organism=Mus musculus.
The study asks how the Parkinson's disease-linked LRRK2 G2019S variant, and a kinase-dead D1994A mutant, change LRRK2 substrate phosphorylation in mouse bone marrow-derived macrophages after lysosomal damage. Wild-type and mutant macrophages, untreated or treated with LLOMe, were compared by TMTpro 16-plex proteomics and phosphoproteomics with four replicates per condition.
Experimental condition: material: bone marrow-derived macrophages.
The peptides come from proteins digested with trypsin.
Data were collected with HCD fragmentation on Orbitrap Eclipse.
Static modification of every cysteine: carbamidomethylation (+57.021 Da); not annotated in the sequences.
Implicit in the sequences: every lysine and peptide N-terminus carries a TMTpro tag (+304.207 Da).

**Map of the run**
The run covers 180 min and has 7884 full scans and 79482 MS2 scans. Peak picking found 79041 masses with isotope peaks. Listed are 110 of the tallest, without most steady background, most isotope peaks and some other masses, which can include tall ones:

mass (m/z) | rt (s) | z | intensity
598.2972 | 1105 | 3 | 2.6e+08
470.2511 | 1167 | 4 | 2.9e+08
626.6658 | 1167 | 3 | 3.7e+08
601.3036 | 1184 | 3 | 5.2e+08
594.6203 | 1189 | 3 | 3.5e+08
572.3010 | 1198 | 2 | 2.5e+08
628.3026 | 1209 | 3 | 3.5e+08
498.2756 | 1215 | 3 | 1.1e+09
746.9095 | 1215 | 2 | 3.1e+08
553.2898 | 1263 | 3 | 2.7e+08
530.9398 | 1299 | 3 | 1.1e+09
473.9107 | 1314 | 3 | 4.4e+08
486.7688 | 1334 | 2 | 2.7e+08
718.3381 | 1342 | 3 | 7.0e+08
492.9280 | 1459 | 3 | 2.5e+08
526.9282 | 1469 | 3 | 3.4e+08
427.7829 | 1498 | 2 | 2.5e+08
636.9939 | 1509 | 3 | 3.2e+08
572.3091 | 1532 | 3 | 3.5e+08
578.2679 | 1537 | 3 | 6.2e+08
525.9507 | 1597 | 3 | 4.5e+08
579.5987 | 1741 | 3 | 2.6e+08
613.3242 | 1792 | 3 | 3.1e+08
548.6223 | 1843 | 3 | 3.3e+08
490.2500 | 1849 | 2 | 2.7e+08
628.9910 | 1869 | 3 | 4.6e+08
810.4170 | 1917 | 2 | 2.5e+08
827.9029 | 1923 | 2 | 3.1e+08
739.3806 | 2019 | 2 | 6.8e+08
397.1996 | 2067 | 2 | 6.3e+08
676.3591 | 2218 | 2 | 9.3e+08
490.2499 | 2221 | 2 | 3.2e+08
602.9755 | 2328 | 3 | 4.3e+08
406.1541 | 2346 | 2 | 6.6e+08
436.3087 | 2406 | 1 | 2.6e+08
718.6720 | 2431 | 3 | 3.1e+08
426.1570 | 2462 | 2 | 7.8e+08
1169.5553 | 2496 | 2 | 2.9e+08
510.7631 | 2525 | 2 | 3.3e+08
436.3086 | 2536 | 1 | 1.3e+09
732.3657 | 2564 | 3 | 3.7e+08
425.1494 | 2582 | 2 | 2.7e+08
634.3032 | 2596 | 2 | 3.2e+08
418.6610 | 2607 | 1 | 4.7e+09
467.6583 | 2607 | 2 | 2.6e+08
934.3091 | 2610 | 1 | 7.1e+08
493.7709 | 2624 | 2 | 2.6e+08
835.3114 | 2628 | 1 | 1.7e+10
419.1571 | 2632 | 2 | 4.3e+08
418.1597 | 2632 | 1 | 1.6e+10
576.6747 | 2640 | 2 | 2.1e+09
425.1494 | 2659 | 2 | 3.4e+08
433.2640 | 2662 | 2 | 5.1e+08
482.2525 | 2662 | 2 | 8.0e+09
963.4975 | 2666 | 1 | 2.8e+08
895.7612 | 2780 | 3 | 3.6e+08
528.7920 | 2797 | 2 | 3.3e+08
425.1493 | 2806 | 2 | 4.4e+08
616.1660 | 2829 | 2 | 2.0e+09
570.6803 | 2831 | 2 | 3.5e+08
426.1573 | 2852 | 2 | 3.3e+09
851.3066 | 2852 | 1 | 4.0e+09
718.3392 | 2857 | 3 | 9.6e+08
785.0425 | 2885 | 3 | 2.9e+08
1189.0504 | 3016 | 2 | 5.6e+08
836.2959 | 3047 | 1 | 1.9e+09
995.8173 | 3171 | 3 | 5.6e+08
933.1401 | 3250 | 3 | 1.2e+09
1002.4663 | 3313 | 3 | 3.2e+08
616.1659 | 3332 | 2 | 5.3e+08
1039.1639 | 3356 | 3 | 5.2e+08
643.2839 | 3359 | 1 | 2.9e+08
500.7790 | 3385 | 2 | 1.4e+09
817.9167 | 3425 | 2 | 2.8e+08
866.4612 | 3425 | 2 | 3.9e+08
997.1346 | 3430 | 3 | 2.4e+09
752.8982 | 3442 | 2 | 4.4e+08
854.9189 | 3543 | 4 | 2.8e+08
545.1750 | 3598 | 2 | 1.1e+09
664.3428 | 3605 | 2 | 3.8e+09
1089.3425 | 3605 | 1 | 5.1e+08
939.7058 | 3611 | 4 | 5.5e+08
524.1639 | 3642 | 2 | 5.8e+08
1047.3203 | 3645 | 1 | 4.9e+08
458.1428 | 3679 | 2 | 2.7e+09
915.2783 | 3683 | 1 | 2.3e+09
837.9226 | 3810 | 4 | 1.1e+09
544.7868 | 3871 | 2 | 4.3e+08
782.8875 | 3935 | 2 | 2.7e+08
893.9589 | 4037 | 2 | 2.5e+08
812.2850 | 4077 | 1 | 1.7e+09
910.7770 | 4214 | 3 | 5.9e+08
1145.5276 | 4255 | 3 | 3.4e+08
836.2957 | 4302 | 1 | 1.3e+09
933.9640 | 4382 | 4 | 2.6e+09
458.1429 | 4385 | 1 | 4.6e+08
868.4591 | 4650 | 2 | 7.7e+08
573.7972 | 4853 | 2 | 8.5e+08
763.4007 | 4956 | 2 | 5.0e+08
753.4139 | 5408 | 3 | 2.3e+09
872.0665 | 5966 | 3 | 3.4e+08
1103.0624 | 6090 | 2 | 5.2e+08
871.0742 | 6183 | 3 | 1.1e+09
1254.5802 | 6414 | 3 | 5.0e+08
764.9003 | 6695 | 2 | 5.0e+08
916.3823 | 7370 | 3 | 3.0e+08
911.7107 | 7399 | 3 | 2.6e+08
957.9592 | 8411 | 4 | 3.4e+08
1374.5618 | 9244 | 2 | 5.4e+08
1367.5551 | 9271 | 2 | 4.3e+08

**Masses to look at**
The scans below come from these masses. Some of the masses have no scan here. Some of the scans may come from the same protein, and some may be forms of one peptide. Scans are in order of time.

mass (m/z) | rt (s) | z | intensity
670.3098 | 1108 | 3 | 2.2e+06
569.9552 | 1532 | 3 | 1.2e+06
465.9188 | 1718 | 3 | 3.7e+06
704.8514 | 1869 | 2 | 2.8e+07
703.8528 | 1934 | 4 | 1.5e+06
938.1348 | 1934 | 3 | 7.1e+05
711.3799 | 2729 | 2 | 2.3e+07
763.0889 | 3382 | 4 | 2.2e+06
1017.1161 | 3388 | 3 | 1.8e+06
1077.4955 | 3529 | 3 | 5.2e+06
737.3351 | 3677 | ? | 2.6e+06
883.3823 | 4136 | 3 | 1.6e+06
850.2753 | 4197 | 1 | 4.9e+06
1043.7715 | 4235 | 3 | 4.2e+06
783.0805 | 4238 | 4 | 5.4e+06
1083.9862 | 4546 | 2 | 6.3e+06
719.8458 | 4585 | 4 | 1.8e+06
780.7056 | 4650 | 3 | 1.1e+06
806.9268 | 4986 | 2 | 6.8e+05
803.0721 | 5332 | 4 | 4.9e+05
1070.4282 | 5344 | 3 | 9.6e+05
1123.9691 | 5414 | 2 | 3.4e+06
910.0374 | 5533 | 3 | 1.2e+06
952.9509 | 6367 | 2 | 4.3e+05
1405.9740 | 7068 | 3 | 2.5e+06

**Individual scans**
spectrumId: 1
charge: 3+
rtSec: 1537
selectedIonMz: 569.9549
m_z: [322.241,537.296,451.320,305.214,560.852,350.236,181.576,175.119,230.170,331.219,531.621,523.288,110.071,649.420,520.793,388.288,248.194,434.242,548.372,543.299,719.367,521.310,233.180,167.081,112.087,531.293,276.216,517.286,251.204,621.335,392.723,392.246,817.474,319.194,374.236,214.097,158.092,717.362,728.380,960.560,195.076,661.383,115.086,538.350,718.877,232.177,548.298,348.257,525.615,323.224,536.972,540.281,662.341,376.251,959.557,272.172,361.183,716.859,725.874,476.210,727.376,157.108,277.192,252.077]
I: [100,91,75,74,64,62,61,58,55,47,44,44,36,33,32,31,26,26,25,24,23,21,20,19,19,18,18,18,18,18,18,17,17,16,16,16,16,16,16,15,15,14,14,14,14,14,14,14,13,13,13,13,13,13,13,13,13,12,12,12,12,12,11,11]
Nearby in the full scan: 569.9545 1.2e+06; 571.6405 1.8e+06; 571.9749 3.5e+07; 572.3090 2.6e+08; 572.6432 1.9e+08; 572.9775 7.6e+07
Suggested sequence: unassigned

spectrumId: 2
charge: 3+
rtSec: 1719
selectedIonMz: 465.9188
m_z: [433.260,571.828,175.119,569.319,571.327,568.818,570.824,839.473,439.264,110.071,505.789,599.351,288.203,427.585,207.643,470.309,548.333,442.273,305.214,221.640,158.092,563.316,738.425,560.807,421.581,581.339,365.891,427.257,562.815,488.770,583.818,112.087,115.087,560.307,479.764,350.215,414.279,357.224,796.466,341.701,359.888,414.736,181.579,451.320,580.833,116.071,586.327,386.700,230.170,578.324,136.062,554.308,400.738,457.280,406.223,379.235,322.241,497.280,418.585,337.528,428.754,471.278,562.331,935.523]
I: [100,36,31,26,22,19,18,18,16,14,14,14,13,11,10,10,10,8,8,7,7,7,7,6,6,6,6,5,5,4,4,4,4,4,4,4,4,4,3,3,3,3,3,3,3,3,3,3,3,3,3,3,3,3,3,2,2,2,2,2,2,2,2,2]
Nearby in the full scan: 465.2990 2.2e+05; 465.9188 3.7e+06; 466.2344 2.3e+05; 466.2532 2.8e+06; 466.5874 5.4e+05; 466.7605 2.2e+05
Suggested sequence: HTRELS(ph)LR
Confidence in the match: 0.99
From: DNA (cytosine-5)-methyltransferase (Dnmt1, Q3UHZ3)
Peaks accounted for: 110.071 imm. H | 112.087 imm. R-NH3 | 158.092 y1-NH3 | 175.119 y1 | 221.640 b1²⁺ | 288.203 y2 | 305.214 tag ion | 341.701 b3-NH3²⁺ | 350.215 b3²⁺ | 357.224 y3-H3PO4 | 406.223 b4-NH3²⁺ | 414.279 a1 | 414.736 b4²⁺ | 428.754 y7-H3PO4²⁺ | 433.260 prec-H3PO4³⁺ | 442.273 b1 | 470.309 y4-H3PO4 | 471.278 b5²⁺ | 505.789 b6-H3PO4²⁺ | 562.331 b7-H3PO4²⁺ | 599.351 y5-H3PO4

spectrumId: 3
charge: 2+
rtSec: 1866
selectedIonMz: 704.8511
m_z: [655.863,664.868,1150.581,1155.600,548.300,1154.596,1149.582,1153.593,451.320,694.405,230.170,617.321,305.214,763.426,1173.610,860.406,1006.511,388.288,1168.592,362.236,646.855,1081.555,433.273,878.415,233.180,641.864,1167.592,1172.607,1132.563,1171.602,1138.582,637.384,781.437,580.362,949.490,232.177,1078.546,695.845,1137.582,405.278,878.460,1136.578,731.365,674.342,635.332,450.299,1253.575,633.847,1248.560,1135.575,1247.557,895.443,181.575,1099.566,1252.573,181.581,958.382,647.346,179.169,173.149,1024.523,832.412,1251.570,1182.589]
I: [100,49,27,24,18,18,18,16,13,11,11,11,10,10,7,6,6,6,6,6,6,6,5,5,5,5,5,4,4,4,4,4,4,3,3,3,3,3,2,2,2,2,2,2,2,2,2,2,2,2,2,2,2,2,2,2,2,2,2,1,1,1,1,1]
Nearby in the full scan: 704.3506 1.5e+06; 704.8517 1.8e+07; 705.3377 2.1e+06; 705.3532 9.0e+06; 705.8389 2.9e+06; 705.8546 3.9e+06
Suggested sequence: GADS(ph)GGEK
Confidence in the match: 0.99
From: Protein PBDC1 (Pbdc1, Q9D0B6)
Peaks accounted for: 305.214 tag ion | 362.236 b1 | 405.278 a2 | 433.273 b2 | 451.320 y1 | 548.300 b3 | 580.362 y2 | 617.321 b4-H3PO4 | 637.384 y3 | 655.863 prec-H3PO4²⁺ | 674.342 b5-H3PO4 | 694.405 y4 | 695.845 prec-H2O²⁺ | 731.365 b6-H3PO4 | 763.426 y5-H3PO4 | 860.406 b7-H3PO4 | 878.460 y6-H3PO4 | 949.490 y7-H3PO4 | 958.382 b7

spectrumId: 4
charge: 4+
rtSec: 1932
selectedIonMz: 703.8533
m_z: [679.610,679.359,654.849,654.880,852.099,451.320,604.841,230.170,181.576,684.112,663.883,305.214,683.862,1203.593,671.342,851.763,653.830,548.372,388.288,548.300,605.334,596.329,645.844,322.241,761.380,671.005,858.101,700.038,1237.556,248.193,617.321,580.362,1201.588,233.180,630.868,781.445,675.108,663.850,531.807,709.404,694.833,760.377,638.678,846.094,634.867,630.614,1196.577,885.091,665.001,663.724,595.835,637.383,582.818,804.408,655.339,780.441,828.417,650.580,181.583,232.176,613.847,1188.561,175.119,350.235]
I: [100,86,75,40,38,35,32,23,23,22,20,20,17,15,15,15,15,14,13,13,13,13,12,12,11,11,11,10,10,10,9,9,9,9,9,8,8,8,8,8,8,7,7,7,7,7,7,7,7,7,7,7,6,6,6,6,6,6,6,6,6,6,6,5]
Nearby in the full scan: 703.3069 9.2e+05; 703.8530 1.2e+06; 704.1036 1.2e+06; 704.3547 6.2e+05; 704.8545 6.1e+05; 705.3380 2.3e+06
Relative to scan 3, this peptide measures about 1403.70 Da heavier. Recurring here: scan 3's b3, y1, y2 and y3.
Suggested sequence: GADS(ph)GGEKEEGANREGEK
Confidence in the match: 0.90
From: Protein PBDC1 (Pbdc1, Q9D0B6)
Peaks accounted for: 305.214 tag ion | 451.320 y1 | 548.300 b3 | 580.362 y2 | 582.818 y8²⁺ | 617.321 b4-H3PO4 | 637.383 y3 | 679.359 prec-H3PO4⁴⁺ | 679.610 prec-H3PO4⁴⁺ 13C | 700.038 y14³⁺ | 804.408 b11-H3PO4²⁺

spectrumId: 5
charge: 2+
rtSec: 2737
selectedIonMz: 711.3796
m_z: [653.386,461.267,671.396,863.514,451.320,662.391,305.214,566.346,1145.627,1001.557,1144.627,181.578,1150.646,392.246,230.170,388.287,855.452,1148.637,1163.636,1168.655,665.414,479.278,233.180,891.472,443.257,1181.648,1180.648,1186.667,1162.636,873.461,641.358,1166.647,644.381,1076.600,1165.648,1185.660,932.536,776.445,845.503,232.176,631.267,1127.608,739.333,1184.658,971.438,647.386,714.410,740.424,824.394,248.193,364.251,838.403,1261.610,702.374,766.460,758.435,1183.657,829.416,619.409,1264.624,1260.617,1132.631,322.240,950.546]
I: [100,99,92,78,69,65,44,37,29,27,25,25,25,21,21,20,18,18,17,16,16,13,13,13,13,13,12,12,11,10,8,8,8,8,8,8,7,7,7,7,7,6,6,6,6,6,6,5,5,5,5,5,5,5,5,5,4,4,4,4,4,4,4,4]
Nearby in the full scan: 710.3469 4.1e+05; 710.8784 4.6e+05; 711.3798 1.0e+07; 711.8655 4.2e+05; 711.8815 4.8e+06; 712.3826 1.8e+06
Suggested sequence: SS(ph)PTVDK
Confidence in the match: 0.99
From: Chloride channel CLIC-like protein 1 (Clcc1, Q99LI2)
Peaks accounted for: 305.214 tag ion | 364.251 a1 | 392.246 b1 | 451.320 y1 | 461.267 b2-H3PO4 | 566.346 y2 | 662.391 prec-H3PO4²⁺ | 665.414 y3 | 702.374 prec-H2O²⁺ | 739.333 b4-H2O | 758.435 b5-H3PO4 | 766.460 y4 | 838.403 b5-H2O | 845.503 y5-H2O | 863.514 y5 | 873.461 b6-H3PO4 | 932.536 y6-H3PO4 | 971.438 b6

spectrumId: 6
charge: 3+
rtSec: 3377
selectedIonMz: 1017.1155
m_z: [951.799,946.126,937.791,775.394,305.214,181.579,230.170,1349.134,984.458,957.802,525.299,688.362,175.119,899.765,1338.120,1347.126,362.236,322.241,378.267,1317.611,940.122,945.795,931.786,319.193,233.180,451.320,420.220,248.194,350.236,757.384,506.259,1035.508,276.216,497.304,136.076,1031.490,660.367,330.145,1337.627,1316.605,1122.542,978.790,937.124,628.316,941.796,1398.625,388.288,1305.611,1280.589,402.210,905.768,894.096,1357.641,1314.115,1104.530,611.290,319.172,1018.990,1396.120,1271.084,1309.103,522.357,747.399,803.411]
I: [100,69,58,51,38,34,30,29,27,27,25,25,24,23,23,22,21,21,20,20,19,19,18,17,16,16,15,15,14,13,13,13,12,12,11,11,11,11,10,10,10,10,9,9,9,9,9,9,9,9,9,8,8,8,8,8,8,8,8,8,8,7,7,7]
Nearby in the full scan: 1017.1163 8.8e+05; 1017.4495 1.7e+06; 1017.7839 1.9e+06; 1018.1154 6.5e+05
Suggested sequence: GYYSPYSVS(ph)GSGSTAGSRTGS(ph)RTGSR
Confidence in the match: 0.10
Also possible: GYYSPYSVSGS(ph)GSTAGSRTGS(ph)RTGSR [0.10]; GYYSPYSVS(ph)GSGSTAGSRT(ph)GSRTGSR [0.05]; GYYSPYSVSGSGS(ph)TAGSRTGS(ph)RTGSR [0.05]; something unlisted [0.70]
The fragments leave the site open.
From: Plectin (Plec, Q9QXS1), if the peptide is right
Peaks accounted for (top candidate): 136.076 imm. Y | 175.119 y1 | 305.214 tag ion | 319.172 y3 | 362.236 b1 | 402.210 y4-H2O | 420.220 y4 | 497.304 a2 | 525.299 b2 | 660.367 a3 | 688.362 b3 | 747.399 a4 | 757.384 b4-H2O | 775.394 b4 | 803.411 y8-H3PO4 | 984.458 prec-H3PO4³⁺ | 1035.508 b6 | 1104.530 b7-H2O | 1122.542 b7

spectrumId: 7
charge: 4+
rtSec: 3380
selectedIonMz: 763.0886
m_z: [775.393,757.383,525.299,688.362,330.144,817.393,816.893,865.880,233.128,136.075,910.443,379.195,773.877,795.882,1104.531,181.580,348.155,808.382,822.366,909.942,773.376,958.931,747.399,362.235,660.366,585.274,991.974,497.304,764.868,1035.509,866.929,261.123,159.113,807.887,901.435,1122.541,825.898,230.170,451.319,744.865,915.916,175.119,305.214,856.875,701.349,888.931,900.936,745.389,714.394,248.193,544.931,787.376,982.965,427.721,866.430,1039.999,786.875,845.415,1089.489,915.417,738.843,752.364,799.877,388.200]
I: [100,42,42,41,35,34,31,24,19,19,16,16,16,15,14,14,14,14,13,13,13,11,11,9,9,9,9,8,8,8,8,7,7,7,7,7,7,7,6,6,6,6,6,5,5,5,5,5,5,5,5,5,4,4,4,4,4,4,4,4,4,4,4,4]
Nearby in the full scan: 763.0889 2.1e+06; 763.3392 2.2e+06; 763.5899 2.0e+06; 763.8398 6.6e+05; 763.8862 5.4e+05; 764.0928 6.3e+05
Suggested sequence: GYYSPYSVSGSGSTAGSRTGS(ph)RTGS(ph)R
Confidence in the match: 0.10
Also possible: GYYSPYSVSGSGSTAGS(ph)RTGS(ph)RTGSR [0.05]; GYYSPYSVSGS(ph)GS(ph)TAGSRTGSRTGSR [0.05]; GYYSPYSVSGSGSTAGS(ph)RTGSRTGS(ph)R [0.05]; something unlisted [0.75]
The fragments leave the site open.
From: Plectin (Plec, Q9QXS1), if the peptide is right
Peaks accounted for (top candidate): 136.075 imm. Y | 175.119 y1 | 233.128 int. PY-CO | 261.123 int. PY | 305.214 tag ion | 330.144 int. YSP-H2O | 348.155 int. YSP | 362.235 b1 | 497.304 a2 | 525.299 b2 | 660.366 a3 | 688.362 b3 | 747.399 a4 | 757.383 b4-H2O | 775.393 b4 | 822.366 y17-H3PO4²⁺ | 865.880 y18-H3PO4²⁺ | 915.417 y19-H3PO4²⁺ | 915.916 y19-H3PO4²⁺ 13C | 958.931 y20-H3PO4²⁺ | 1035.509 b6 | 1104.531 b7-H2O | 1122.541 b7

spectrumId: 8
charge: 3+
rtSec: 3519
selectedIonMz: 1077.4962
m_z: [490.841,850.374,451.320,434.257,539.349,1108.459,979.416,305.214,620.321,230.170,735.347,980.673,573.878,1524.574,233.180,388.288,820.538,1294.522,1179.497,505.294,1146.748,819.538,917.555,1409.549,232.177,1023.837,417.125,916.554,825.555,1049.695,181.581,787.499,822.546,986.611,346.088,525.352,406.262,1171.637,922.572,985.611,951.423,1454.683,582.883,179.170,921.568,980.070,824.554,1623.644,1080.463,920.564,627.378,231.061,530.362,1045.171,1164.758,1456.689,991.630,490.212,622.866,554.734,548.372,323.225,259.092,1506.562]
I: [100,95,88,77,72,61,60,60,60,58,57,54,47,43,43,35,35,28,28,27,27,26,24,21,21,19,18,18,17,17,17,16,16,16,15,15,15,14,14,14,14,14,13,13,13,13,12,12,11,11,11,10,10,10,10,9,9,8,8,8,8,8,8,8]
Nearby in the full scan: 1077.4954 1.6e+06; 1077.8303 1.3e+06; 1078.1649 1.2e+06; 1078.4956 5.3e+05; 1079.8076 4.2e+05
Suggested sequence: EADDDEEADDDVSEM(ox)PS(ph)PKK
Confidence in the match: 0.99
From: DNA (cytosine-5)-methyltransferase (Dnmt1, Q3UHZ3)
Peaks accounted for: 231.061 int. DD | 259.092 int. EE | 305.214 tag ion | 346.088 int. DDD | 406.262 a1 | 417.125 int. ADDD | 434.257 b1 | 451.320 y1 | 490.841 y3²⁺ | 505.294 b2 | 525.352 y4-H3PO4²⁺ | 530.362 int. PK | 573.878 y5-H3PO4²⁺ | 620.321 b3 | 622.866 y5²⁺ | 735.347 b4 | 850.374 b5 | 951.423 a6 | 979.416 b6 | 980.673 y3 | 1049.695 y4-H3PO4 | 1080.463 a7 | 1108.459 b7 | 1146.748 y5-H3PO4 | 1179.497 b8 | 1294.522 b9 | 1409.549 b10 | 1506.562 b11-H2O | 1524.574 b11 | 1623.644 b12

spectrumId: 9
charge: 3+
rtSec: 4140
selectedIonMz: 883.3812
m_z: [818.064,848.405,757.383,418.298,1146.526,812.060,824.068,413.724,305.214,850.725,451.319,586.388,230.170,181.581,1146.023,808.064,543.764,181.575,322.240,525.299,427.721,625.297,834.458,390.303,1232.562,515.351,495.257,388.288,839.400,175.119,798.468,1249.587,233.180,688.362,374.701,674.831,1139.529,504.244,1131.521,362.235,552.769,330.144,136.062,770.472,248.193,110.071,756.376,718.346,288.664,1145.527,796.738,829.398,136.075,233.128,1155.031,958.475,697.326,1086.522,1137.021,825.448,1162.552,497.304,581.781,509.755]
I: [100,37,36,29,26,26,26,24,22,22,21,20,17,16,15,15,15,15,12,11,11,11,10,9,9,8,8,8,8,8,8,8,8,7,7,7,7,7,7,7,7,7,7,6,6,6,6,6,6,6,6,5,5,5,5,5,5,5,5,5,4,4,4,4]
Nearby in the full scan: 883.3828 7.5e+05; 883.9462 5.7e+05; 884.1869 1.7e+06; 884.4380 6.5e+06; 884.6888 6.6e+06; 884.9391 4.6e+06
Suggested sequence: GYYS(ph)PYSVSGSGSTAGS(ph)RTGSR
Confidence in the match: 0.35
Also possible: GYYS(ph)PYSVSGSGS(ph)TAGSRTGSR [0.30]; GYYS(ph)PYSVSGSGST(ph)AGSRTGSR [0.10]; GYYS(ph)PYSVSGSGSTAGSRTGS(ph)R [0.10]; something unlisted [0.15]
The fragments leave the site open.
From: Plectin (Plec, Q9QXS1)
Peaks accounted for (top candidate): 136.075 imm. Y | 175.119 y1 | 288.664 y5²⁺ | 305.214 tag ion | 362.235 b1 | 497.304 a2 | 509.755 y11-H3PO4²⁺ | 525.299 b2 | 581.781 y13-H3PO4²⁺ | 625.297 y14-H3PO4²⁺ | 674.831 y15-H3PO4²⁺ | 688.362 b3 | 718.346 y16-H3PO4²⁺ | 757.383 b4-H3PO4 | 848.405 y18-H3PO4²⁺ | 850.725 prec-H3PO4³⁺ | 1162.552 y13-H3PO4 | 1249.587 y14-H3PO4

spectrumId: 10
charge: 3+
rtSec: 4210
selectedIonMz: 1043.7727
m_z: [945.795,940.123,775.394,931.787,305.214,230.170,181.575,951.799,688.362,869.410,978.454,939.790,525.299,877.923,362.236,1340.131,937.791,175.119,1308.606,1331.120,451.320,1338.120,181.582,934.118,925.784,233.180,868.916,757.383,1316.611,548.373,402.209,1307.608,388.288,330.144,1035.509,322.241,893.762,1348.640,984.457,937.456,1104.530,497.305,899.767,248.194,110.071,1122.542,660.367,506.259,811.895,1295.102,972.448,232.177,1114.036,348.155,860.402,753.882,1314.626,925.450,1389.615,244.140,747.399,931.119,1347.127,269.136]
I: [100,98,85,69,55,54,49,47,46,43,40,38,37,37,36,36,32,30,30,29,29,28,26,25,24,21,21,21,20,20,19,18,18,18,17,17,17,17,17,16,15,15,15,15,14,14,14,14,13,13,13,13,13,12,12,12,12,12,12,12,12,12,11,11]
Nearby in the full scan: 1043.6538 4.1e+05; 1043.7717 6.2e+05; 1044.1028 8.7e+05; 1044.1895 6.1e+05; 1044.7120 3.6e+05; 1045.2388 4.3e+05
Suggested sequence: GYYSPYSVS(ph)GSGSTAGSRTGS(ph)RTGS(ph)R
Confidence in the match: 0.15
Also possible: GYYSPYSVSGSGSTAGS(ph)RTGS(ph)RTGS(ph)R [0.15]; GYYSPYSVSGSGS(ph)TAGSRTGS(ph)RTGS(ph)R [0.10]; GYYSPYSVSGS(ph)GSTAGSRTGS(ph)RTGS(ph)R [0.10]; something unlisted [0.50]
The fragments leave the site open.
From: Plectin (Plec, Q9QXS1), if the peptide is right
Peaks accounted for (top candidate): 175.119 y1 | 244.140 y2-H3PO4 | 305.214 tag ion | 330.144 int. YSP-H2O | 348.155 int. YSP | 362.236 b1 | 402.209 y4-H3PO4 | 497.305 a2 | 525.299 b2 | 660.367 a3 | 688.362 b3 | 747.399 a4 | 757.383 b4-H2O | 775.394 b4 | 1035.509 b6 | 1104.530 b7-H2O | 1122.542 b7

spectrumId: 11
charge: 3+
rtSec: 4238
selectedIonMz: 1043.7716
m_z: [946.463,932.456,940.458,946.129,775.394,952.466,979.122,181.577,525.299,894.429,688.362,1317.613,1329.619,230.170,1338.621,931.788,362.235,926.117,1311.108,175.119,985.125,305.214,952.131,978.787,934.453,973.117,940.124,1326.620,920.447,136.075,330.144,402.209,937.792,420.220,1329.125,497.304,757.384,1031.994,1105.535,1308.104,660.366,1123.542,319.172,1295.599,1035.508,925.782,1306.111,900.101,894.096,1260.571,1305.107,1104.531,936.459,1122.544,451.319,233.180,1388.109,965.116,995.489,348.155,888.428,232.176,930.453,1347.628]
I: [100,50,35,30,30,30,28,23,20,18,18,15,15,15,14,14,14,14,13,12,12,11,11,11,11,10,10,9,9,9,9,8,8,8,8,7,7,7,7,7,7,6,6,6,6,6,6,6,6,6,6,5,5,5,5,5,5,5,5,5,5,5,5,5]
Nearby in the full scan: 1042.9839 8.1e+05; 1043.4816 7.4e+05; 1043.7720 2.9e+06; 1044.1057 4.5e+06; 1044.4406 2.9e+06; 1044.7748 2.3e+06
Suggested sequence: GYYSPYSVS(ph)GSGS(ph)TAGS(ph)RTGSRTGSR
Confidence in the match: 0.10
Also possible: GYYSPYSVS(ph)GSGS(ph)TAGSRTGS(ph)RTGSR [0.10]; GYYSPYSVS(ph)GS(ph)GSTAGS(ph)RTGSRTGSR [0.10]; GYYSPYSVS(ph)GS(ph)GSTAGSRTGS(ph)RTGSR [0.10]; something unlisted [0.60]
The fragments leave the site open.
From: Plectin (Plec, Q9QXS1), if the peptide is right
Peaks accounted for (top candidate): 136.075 imm. Y | 175.119 y1 | 305.214 tag ion | 319.172 y3 | 330.144 int. YSP-H2O | 348.155 int. YSP | 362.235 b1 | 402.209 y4-H2O | 420.220 y4 | 497.304 a2 | 525.299 b2 | 660.366 a3 | 688.362 b3 | 757.384 b4-H2O | 775.394 b4 | 1035.508 b6 | 1104.531 b7-H2O | 1105.535 b7-H2O 13C | 1122.544 b7 | 1123.542 b7 13C

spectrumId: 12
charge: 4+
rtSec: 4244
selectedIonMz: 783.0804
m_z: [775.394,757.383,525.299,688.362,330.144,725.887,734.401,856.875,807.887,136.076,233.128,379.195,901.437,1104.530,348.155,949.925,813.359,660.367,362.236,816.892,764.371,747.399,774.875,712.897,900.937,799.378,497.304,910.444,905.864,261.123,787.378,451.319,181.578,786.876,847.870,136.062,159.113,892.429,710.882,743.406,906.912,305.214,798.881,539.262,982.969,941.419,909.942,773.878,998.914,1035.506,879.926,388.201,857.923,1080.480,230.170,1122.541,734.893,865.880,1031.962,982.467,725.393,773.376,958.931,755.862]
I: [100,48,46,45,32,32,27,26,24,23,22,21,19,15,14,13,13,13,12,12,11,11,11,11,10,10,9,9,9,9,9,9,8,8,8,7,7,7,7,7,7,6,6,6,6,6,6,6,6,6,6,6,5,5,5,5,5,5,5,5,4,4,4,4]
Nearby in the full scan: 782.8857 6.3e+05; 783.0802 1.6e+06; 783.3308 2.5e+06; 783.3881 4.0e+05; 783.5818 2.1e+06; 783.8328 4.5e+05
Suggested sequence: GYYSPYSVSGSGSTAGS(ph)RT(ph)GS(ph)RTGSR
Confidence in the match: 0.15
Also possible: GYYSPYSVSGSGSTAGS(ph)RT(ph)GSRTGS(ph)R [0.10]; GYYSPYSVSGSGST(ph)AGS(ph)RTGS(ph)RTGSR [0.10]; GYYSPYSVSGSGSTAGS(ph)RT(ph)GSRT(ph)GSR [0.05]; something unlisted [0.60]
The fragments leave the site open.
From: Plectin (Plec, Q9QXS1), if the peptide is right
Peaks accounted for (top candidate): 136.076 imm. Y | 305.214 tag ion | 330.144 int. YSP-H2O | 348.155 int. YSP | 362.236 b1 | 497.304 a2 | 525.299 b2 | 660.367 a3 | 688.362 b3 | 747.399 a4 | 757.383 b4-H2O | 775.394 b4 | 905.864 y18-H3PO4²⁺ | 998.914 y20-H3PO4²⁺ | 1035.506 b6 | 1104.530 b7-H2O | 1122.541 b7

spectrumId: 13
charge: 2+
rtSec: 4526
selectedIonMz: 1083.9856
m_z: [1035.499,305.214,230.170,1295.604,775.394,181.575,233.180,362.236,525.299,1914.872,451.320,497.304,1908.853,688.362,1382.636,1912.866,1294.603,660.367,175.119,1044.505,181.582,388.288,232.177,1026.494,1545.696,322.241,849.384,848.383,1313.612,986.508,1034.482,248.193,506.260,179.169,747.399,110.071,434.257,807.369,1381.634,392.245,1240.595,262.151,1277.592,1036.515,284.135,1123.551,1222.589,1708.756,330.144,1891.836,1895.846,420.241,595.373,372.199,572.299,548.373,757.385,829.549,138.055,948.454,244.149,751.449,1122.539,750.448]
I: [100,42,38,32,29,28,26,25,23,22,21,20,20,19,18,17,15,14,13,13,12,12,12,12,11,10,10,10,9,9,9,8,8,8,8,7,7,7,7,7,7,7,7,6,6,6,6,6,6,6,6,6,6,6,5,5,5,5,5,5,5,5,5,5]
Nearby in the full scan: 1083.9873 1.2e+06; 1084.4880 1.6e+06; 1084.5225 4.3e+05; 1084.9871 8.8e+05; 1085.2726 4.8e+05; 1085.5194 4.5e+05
Suggested sequence: GYYSPYSVS(ph)GSGSTAGSR
Confidence in the match: 0.30
Also possible: GYYSPYSVSGS(ph)GSTAGSR [0.20]; GYYSPYSVSGSGSTAGS(ph)R [0.20]; GYYSPYSVSGSGS(ph)TAGSR [0.15]
The fragments leave the site open.
From: Plectin (Plec, Q9QXS1)
Peaks accounted for (top candidate): 175.119 y1 | 262.151 y2 | 305.214 tag ion | 362.236 b1 | 372.199 y4-H2O | 497.304 a2 | 525.299 b2 | 660.367 a3 | 688.362 b3 | 747.399 a4 | 757.385 b4-H2O | 775.394 b4 | 848.383 y10-H3PO4 | 849.384 y10-H3PO4 13C | 1034.482 y12-H3PO4 | 1122.539 b7 | 1123.551 b7 13C | 1294.603 y14-H3PO4 | 1381.634 y15-H3PO4

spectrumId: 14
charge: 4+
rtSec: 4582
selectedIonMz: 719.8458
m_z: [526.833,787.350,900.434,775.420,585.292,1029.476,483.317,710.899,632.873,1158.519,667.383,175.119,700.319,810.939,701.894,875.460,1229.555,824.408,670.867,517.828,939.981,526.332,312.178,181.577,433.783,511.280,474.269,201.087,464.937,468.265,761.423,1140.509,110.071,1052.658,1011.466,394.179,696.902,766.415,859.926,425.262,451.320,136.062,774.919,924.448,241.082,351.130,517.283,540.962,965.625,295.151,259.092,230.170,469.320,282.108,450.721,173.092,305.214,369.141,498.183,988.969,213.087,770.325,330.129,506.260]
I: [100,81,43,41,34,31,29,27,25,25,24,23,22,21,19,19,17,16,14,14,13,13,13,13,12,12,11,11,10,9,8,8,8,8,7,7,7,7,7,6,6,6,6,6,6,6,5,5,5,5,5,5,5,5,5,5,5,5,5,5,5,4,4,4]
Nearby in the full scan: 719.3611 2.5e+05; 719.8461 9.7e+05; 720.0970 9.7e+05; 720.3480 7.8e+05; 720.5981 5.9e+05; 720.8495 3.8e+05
Suggested sequence: KEVSPDS(ph)SEAEELSDCLHR
Confidence in the match: 0.85
Also possible: KEVSPDSS(ph)EAEELSDCLHR [0.15]
The fragments leave the site open.
From: Chloride channel CLIC-like protein 1 (Clcc1, Q99LI2)
Peaks accounted for (top candidate): 110.071 imm. H | 173.092 int. EA-CO | 175.119 y1 | 201.087 int. EA | 213.087 int. PD | 241.082 int. EE-H2O | 259.092 int. EE | 295.151 y2-NH3 | 305.214 tag ion | 312.178 y2 | 330.129 int. EAE | 394.179 y6²⁺ | 425.262 y3 | 433.783 b2²⁺ | 450.721 y7²⁺ | 483.317 b3²⁺ | 517.828 b4-H2O²⁺ | 526.833 b4²⁺ | 585.292 y4 | 632.873 b6²⁺ | 667.383 b7-H3PO4²⁺ | 700.319 y5 | 710.899 b8-H3PO4²⁺ | 770.325 y6-NH3 | 775.420 b9-H3PO4²⁺ | 787.350 y6 | 810.939 b10-H3PO4²⁺ | 824.408 b9²⁺ | 859.926 b10²⁺ | 875.460 b11-H3PO4²⁺ | 900.434 y7 | 924.448 b11²⁺ | 939.981 b12-H3PO4²⁺ | 965.625 b3 | 988.969 b12²⁺ | 1011.466 y8-H2O | 1029.476 y8 | 1052.658 b4 | 1140.509 y9-H2O | 1158.519 y9 | 1229.555 y10

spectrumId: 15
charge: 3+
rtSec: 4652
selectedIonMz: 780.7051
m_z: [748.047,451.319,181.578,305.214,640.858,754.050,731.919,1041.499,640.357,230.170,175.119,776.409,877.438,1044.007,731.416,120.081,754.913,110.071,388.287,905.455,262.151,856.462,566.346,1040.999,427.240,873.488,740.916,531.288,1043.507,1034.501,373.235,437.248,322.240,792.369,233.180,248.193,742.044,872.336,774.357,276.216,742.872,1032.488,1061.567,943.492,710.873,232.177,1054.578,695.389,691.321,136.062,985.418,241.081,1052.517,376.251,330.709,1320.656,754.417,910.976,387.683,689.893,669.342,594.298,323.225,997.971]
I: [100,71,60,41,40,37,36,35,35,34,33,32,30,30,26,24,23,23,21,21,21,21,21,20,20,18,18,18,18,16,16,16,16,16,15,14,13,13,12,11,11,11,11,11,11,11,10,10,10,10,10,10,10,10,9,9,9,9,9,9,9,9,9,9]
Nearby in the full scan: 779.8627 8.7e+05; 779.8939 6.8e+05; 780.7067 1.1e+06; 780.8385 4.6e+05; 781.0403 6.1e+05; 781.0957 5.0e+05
Suggested sequence: S(ph)DSDTLFETSPSSVATRR
Confidence in the match: 0.85
Also possible: something unlisted [0.15]
From: DNA (cytosine-5)-methyltransferase (Dnmt1, Q3UHZ3)
Peaks accounted for: 120.081 imm. F | 175.119 y1 | 305.214 tag ion | 437.248 y8²⁺ | 531.288 y10²⁺ | 669.342 y12²⁺ | 691.321 b4-H3PO4 | 748.047 prec-H3PO4³⁺ | 776.409 y14²⁺ | 792.369 b5-H3PO4 | 856.462 y8-NH3 | 872.336 b5-H2O | 873.488 y8 | 877.438 y16²⁺ | 905.455 b6-H3PO4 | 943.492 y9-NH3 | 985.418 b6-H2O | 1034.501 b17-H3PO4²⁺ | 1052.517 b7-H3PO4 | 1061.567 y10 | 1320.656 y12-NH3

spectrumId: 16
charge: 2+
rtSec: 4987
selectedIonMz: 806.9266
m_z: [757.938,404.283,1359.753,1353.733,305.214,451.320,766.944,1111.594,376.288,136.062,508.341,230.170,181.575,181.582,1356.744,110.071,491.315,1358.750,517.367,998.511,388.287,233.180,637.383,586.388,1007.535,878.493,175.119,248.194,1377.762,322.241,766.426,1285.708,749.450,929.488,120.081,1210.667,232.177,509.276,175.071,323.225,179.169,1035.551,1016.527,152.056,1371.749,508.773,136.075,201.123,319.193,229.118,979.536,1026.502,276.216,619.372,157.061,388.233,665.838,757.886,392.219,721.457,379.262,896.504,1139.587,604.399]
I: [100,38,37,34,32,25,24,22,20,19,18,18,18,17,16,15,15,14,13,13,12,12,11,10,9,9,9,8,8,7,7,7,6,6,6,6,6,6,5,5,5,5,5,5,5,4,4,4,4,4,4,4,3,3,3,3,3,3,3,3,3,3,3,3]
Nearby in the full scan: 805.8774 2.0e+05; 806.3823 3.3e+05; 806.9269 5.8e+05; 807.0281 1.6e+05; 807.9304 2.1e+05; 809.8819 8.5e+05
Suggested sequence: VIS(ph)YEEGK
Confidence in the match: 0.99
From: GTP-binding protein Rheb (Rheb, Q921J2)
Peaks accounted for: 136.075 imm. Y | 305.214 tag ion | 376.288 a1 | 404.283 b1 | 451.320 y1 | 491.315 y2-NH3 | 508.341 y2 | 517.367 b2 | 586.388 b3-H3PO4 | 619.372 y3-H2O | 637.383 y3 | 749.450 b4-H3PO4 | 757.938 prec-H3PO4²⁺ | 766.426 y4 | 878.493 b5-H3PO4 | 929.488 y5 | 998.511 y6-H3PO4 | 1007.535 b6-H3PO4 | 1111.594 y7-H3PO4

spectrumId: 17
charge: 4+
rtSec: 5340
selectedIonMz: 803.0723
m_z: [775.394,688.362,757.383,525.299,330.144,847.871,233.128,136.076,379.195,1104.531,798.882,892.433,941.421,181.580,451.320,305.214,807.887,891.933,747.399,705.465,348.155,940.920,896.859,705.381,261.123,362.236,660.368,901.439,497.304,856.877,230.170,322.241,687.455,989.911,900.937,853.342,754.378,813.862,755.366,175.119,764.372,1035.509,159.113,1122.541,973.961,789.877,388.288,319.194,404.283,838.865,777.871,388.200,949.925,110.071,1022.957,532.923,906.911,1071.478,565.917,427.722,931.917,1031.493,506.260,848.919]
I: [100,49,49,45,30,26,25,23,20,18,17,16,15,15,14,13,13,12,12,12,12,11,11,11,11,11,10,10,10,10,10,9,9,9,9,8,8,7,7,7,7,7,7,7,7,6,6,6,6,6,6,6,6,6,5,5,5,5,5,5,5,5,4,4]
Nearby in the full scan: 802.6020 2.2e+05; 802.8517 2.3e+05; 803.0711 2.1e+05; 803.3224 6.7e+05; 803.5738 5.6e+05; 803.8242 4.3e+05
Suggested sequence: GYYSPYSVSGSGSTAGS(ph)RT(ph)GS(ph)RTGS(ph)R
Confidence in the match: 0.15
Also possible: GYYSPYSVSGSGSTAGS(ph)RT(ph)GS(ph)RT(ph)GSR [0.10]; GYYSPYSVSGSGST(ph)AGS(ph)RTGS(ph)RTGS(ph)R [0.05]; GYYSPYSVSGSGS(ph)TAGS(ph)RT(ph)GS(ph)RTGSR [0.05]; something unlisted [0.65]
The fragments leave the site open.
From: Plectin (Plec, Q9QXS1), if the peptide is right
Peaks accounted for (top candidate): 136.076 imm. Y | 175.119 y1 | 305.214 tag ion | 330.144 int. YSP-H2O | 348.155 int. YSP | 362.236 b1 | 497.304 a2 | 525.299 b2 | 660.368 a3 | 688.362 b3 | 747.399 a4 | 757.383 b4-H2O | 775.394 b4 | 1035.509 b6 | 1104.531 b7-H2O | 1122.541 b7

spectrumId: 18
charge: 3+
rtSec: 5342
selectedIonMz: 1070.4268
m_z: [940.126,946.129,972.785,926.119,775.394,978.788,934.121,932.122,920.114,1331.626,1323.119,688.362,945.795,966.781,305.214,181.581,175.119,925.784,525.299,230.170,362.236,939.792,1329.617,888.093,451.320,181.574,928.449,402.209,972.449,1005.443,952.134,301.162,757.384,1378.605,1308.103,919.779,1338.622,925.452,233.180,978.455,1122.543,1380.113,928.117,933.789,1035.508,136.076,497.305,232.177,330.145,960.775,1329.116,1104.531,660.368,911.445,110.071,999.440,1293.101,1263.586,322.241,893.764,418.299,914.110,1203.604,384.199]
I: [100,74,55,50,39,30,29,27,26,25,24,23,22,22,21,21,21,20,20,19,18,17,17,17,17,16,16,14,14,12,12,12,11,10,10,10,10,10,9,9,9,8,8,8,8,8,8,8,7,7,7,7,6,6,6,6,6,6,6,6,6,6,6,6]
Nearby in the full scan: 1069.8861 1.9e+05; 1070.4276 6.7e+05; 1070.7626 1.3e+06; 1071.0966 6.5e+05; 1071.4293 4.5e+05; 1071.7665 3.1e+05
Suggested sequence: GYYSPYSVS(ph)GS(ph)GS(ph)TAGSRTGSRTGS(ph)R
Confidence in the match: 0.25
Also possible: GYYSPYSVS(ph)GSGS(ph)T(ph)AGSRTGSRTGS(ph)R [0.15]; GYYSPYSVS(ph)GS(ph)GST(ph)AGSRTGSRTGS(ph)R [0.15]; GYYSPYSVSGS(ph)GS(ph)T(ph)AGSRTGSRTGS(ph)R [0.10]; something unlisted [0.35]
The fragments leave the site open.
From: Plectin (Plec, Q9QXS1), if the peptide is right
Peaks accounted for (top candidate): 136.076 imm. Y | 175.119 y1 | 301.162 y3-H3PO4 | 305.214 tag ion | 362.236 b1 | 402.209 y4-H3PO4 | 497.305 a2 | 525.299 b2 | 660.368 a3 | 688.362 b3 | 757.384 b4-H2O | 775.394 b4 | 1035.508 b6 | 1104.531 b7-H2O | 1122.543 b7 | 1203.604 b8-H2O

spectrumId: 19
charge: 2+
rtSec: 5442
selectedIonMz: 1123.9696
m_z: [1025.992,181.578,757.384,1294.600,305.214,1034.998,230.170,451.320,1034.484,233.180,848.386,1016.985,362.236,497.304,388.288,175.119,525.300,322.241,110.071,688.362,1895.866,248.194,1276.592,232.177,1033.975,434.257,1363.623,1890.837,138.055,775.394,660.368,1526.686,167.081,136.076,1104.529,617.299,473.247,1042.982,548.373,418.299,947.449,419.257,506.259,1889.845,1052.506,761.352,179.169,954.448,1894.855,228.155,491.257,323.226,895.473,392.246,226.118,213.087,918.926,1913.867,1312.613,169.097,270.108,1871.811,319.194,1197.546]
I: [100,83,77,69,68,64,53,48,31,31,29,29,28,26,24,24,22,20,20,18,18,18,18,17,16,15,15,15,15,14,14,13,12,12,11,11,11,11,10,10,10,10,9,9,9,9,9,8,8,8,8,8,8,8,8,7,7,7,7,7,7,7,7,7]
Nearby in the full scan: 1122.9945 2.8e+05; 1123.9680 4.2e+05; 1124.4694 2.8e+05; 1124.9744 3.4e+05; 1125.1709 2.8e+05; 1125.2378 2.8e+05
Suggested sequence: GYYS(ph)PYSVSGSGS(ph)TAGSR
Confidence in the match: 0.50
Also possible: GYYS(ph)PYSVSGSGSTAGS(ph)R [0.30]; GYYS(ph)PYSVSGSGST(ph)AGSR [0.10]; GYYS(ph)PYSVSGS(ph)GSTAGSR [0.05]
The fragments leave the site open.
From: Plectin (Plec, Q9QXS1)
Peaks accounted for (top candidate): 136.076 imm. Y | 175.119 y1 | 305.214 tag ion | 362.236 b1 | 473.247 y5-H2O | 491.257 y5 | 497.304 a2 | 525.300 b2 | 617.299 y7-H3PO4 | 660.368 a3 | 688.362 b3 | 757.384 b4-H3PO4 | 761.352 y9-H3PO4 | 848.386 y10-H3PO4 | 947.449 y11-H3PO4 | 1034.484 y12-H3PO4 | 1104.529 b7-H3PO4 | 1197.546 y13-H3PO4 | 1294.600 y14-H3PO4

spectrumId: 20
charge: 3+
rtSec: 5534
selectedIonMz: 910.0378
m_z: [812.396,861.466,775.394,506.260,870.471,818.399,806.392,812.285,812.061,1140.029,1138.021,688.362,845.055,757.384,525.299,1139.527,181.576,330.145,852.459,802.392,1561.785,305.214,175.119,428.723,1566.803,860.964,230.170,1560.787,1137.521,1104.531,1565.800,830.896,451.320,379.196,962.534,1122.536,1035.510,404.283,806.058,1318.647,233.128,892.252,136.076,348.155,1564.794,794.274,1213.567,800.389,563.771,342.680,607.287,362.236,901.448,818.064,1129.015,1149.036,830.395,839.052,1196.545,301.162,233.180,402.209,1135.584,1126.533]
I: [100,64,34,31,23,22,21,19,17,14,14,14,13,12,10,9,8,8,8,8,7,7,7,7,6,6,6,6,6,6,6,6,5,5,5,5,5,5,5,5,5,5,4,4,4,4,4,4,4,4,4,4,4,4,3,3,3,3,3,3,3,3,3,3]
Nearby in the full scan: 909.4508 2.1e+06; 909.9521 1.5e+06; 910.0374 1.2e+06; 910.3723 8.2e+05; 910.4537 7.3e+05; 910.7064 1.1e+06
Suggested sequence: GYYSPYSVS(ph)GSGS(ph)TAGSRTGS(ph)R
Confidence in the match: 0.25
Also possible: GYYSPYSVS(ph)GS(ph)GSTAGSRTGS(ph)R [0.20]; GYYSPYSVSGS(ph)GS(ph)TAGSRTGS(ph)R [0.20]; GYYSPYSVS(ph)GSGS(ph)TAGSRT(ph)GSR [0.05]; something unlisted [0.30]
The fragments leave the site open.
From: Plectin (Plec, Q9QXS1), if the peptide is right
Peaks accounted for (top candidate): 136.076 imm. Y | 175.119 y1 | 301.162 y3-H3PO4 | 305.214 tag ion | 362.236 b1 | 402.209 y4-H3PO4 | 525.299 b2 | 688.362 b3 | 757.384 b4-H2O | 775.394 b4 | 1035.510 b6 | 1104.531 b7-H2O | 1122.536 b7

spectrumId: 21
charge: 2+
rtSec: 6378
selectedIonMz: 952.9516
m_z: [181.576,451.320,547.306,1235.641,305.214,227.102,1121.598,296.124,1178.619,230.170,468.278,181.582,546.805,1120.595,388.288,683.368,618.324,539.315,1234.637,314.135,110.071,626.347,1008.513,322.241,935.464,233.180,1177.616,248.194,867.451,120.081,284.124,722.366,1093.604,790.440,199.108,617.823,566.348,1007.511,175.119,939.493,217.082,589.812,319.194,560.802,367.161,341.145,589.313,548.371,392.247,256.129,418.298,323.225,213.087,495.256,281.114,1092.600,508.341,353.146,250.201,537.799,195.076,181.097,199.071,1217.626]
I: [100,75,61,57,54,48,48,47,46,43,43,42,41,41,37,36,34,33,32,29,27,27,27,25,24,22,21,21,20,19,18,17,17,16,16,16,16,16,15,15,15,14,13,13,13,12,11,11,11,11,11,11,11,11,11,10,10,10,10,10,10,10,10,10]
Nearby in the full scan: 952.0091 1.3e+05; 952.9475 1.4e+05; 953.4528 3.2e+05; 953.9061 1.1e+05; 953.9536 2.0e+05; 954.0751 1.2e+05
Suggested sequence: YASGPSAS(ph)LGGPESAVA
Confidence in the match: 0.98
From: Plectin (Plec, Q9QXS1)
Peaks accounted for: 305.214 tag ion | 468.278 b1 | 539.315 b2 | 626.347 b3 | 683.368 b4 | 867.451 b6 | 1007.511 b8-H3PO4 | 1120.595 b9-H3PO4 | 1121.598 b9-H3PO4 13C | 1177.616 b10-H3PO4 | 1234.637 b11-H3PO4

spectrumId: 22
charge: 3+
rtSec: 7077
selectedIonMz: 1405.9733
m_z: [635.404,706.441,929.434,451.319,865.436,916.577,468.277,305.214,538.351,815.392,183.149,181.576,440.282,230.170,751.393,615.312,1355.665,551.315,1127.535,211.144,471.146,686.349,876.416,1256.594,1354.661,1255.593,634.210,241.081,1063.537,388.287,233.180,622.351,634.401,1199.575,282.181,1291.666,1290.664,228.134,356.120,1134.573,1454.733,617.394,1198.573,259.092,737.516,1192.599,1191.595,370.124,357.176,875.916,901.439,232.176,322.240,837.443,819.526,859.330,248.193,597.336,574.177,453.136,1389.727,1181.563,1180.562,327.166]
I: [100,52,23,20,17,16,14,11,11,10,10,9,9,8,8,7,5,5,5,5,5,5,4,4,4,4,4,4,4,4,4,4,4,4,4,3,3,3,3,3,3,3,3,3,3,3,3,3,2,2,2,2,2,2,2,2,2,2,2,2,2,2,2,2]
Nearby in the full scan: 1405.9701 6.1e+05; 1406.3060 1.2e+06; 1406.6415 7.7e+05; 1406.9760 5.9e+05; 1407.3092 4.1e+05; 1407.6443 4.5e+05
Suggested sequence: YM(ox)AENPTAGVVQEEEEDNLEYDS(ph)DGNPIAPSK
Confidence in the match: 0.70
Also possible: YM(ox)AENPTAGVVQEEEEDNLEY(ph)DSDGNPIAPSK [0.20]
The fragments leave the site open.
From: ATP-dependent RNA helicase DDX42 (Ddx42, Q810A7)
Peaks accounted for (top candidate): 183.149 int. PI-CO | 211.144 int. PI | 228.134 int. VQ | 241.081 int. EE-H2O | 259.092 int. EE | 282.181 int. PIA | 305.214 tag ion | 327.166 int. PTAG | 357.176 int. VQE | 440.282 a1 | 451.319 y1 | 468.277 b1 | 538.351 y2 | 551.315 b2-CH4SO | 615.312 b2 | 617.394 y3-H2O | 622.351 b3-CH4SO | 635.404 y3 | 686.349 b3 | 706.441 y4 | 751.393 b4-CH4SO | 815.392 b4 | 819.526 y5 | 865.436 b5-CH4SO | 901.439 a5 | 916.577 y6 | 929.434 b5 | 1063.537 b7-CH4SO | 1127.535 b7 | 1134.573 b8-CH4SO | 1180.562 b8-H2O | 1181.563 b8-H2O 13C | 1191.595 b9-CH4SO | 1192.599 b9-CH4SO 13C | 1198.573 b8 | 1199.575 b8 13C | 1255.593 b9 | 1256.594 b9 13C | 1290.664 b10-CH4SO | 1291.666 b10-CH4SO 13C | 1354.661 b10 | 1355.665 b10 13C | 1389.727 b11-CH4SO

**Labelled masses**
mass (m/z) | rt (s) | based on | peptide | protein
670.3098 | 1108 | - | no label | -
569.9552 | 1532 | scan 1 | no label | -
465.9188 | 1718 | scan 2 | HTRELS(ph)LR | Dnmt1
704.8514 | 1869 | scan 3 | GADS(ph)GGEK | Pbdc1
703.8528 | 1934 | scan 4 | GADS(ph)GGEKEEGANREGEK | Pbdc1
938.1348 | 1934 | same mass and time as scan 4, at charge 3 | GADS(ph)GGEKEEGANREGEK | Pbdc1
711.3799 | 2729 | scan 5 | SS(ph)PTVDK | Clcc1
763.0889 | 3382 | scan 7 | GYYSPYSVSGSGSTAGSRTGS(ph)RTGS(ph)R (only a guess) | Plec, if the peptide is right
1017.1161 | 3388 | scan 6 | GYYSPYSVS(ph)GSGSTAGSRTGS(ph)RTGSR (only a guess) | Plec, if the peptide is right
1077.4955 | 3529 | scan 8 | EADDDEEADDDVSEM(ox)PS(ph)PKK | Dnmt1
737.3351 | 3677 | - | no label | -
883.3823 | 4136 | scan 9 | GYYS(ph)PYSVSGSGSTAGS(ph)RTGSR (site uncertain) | Plec
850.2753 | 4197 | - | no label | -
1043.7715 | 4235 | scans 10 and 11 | GYYSPYSVS(ph)GSGSTAGSRTGS(ph)RTGS(ph)R (only a guess) | Plec, if the peptide is right
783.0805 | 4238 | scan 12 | GYYSPYSVSGSGSTAGS(ph)RT(ph)GS(ph)RTGSR (only a guess) | Plec, if the peptide is right
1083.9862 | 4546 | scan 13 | GYYSPYSVS(ph)GSGSTAGSR (site uncertain) | Plec
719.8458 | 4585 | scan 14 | KEVSPDS(ph)SEAEELSDCLHR (site uncertain) | Clcc1
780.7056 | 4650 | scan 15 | S(ph)DSDTLFETSPSSVATRR | Dnmt1
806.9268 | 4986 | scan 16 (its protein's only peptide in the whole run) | VIS(ph)YEEGK | Rheb (rests on one peptide)
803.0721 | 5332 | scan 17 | GYYSPYSVSGSGSTAGS(ph)RT(ph)GS(ph)RTGS(ph)R (only a guess) | Plec, if the peptide is right
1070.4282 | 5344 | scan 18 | GYYSPYSVS(ph)GS(ph)GS(ph)TAGSRTGSRTGS(ph)R (only a guess) | Plec, if the peptide is right
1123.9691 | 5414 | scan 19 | GYYS(ph)PYSVSGSGS(ph)TAGSR (site uncertain) | Plec
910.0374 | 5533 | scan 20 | GYYSPYSVS(ph)GSGS(ph)TAGSRTGS(ph)R (only a guess) | Plec, if the peptide is right
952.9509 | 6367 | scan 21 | YASGPSAS(ph)LGGPESAVA | Plec
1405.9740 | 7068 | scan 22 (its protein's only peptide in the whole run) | YM(ox)AENPTAGVVQEEEEDNLEYDS(ph)DGNPIAPSK (site uncertain) | Ddx42 (rests on one peptide)

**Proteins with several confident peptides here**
- Scans 2, 8 and 15: 3 peptides of DNA (cytosine-5)-methyltransferase (Dnmt1, Q3UHZ3). These scans cover residues 140-157, 243-250 and 700-719 of its 1619 residues.
- Scans 3 and 4: 2 peptides of Protein PBDC1 (Pbdc1, Q9D0B6). These scans cover residues 181-198 of its 198 residues.
- Scans 5 and 14: 2 peptides of Chloride channel CLIC-like protein 1 (Clcc1, Q99LI2). These scans cover residues 52-70 and 497-503 of its 539 residues.
- Scans 9, 13, 19 and 21: 3 peptides of Plectin (Plec, Q9QXS1). These scans cover residues 4617-4638 and 4675-4691 of its 4691 residues. Scans 6, 7, 10, 11, 12, 17, 18 and 20 may belong here too.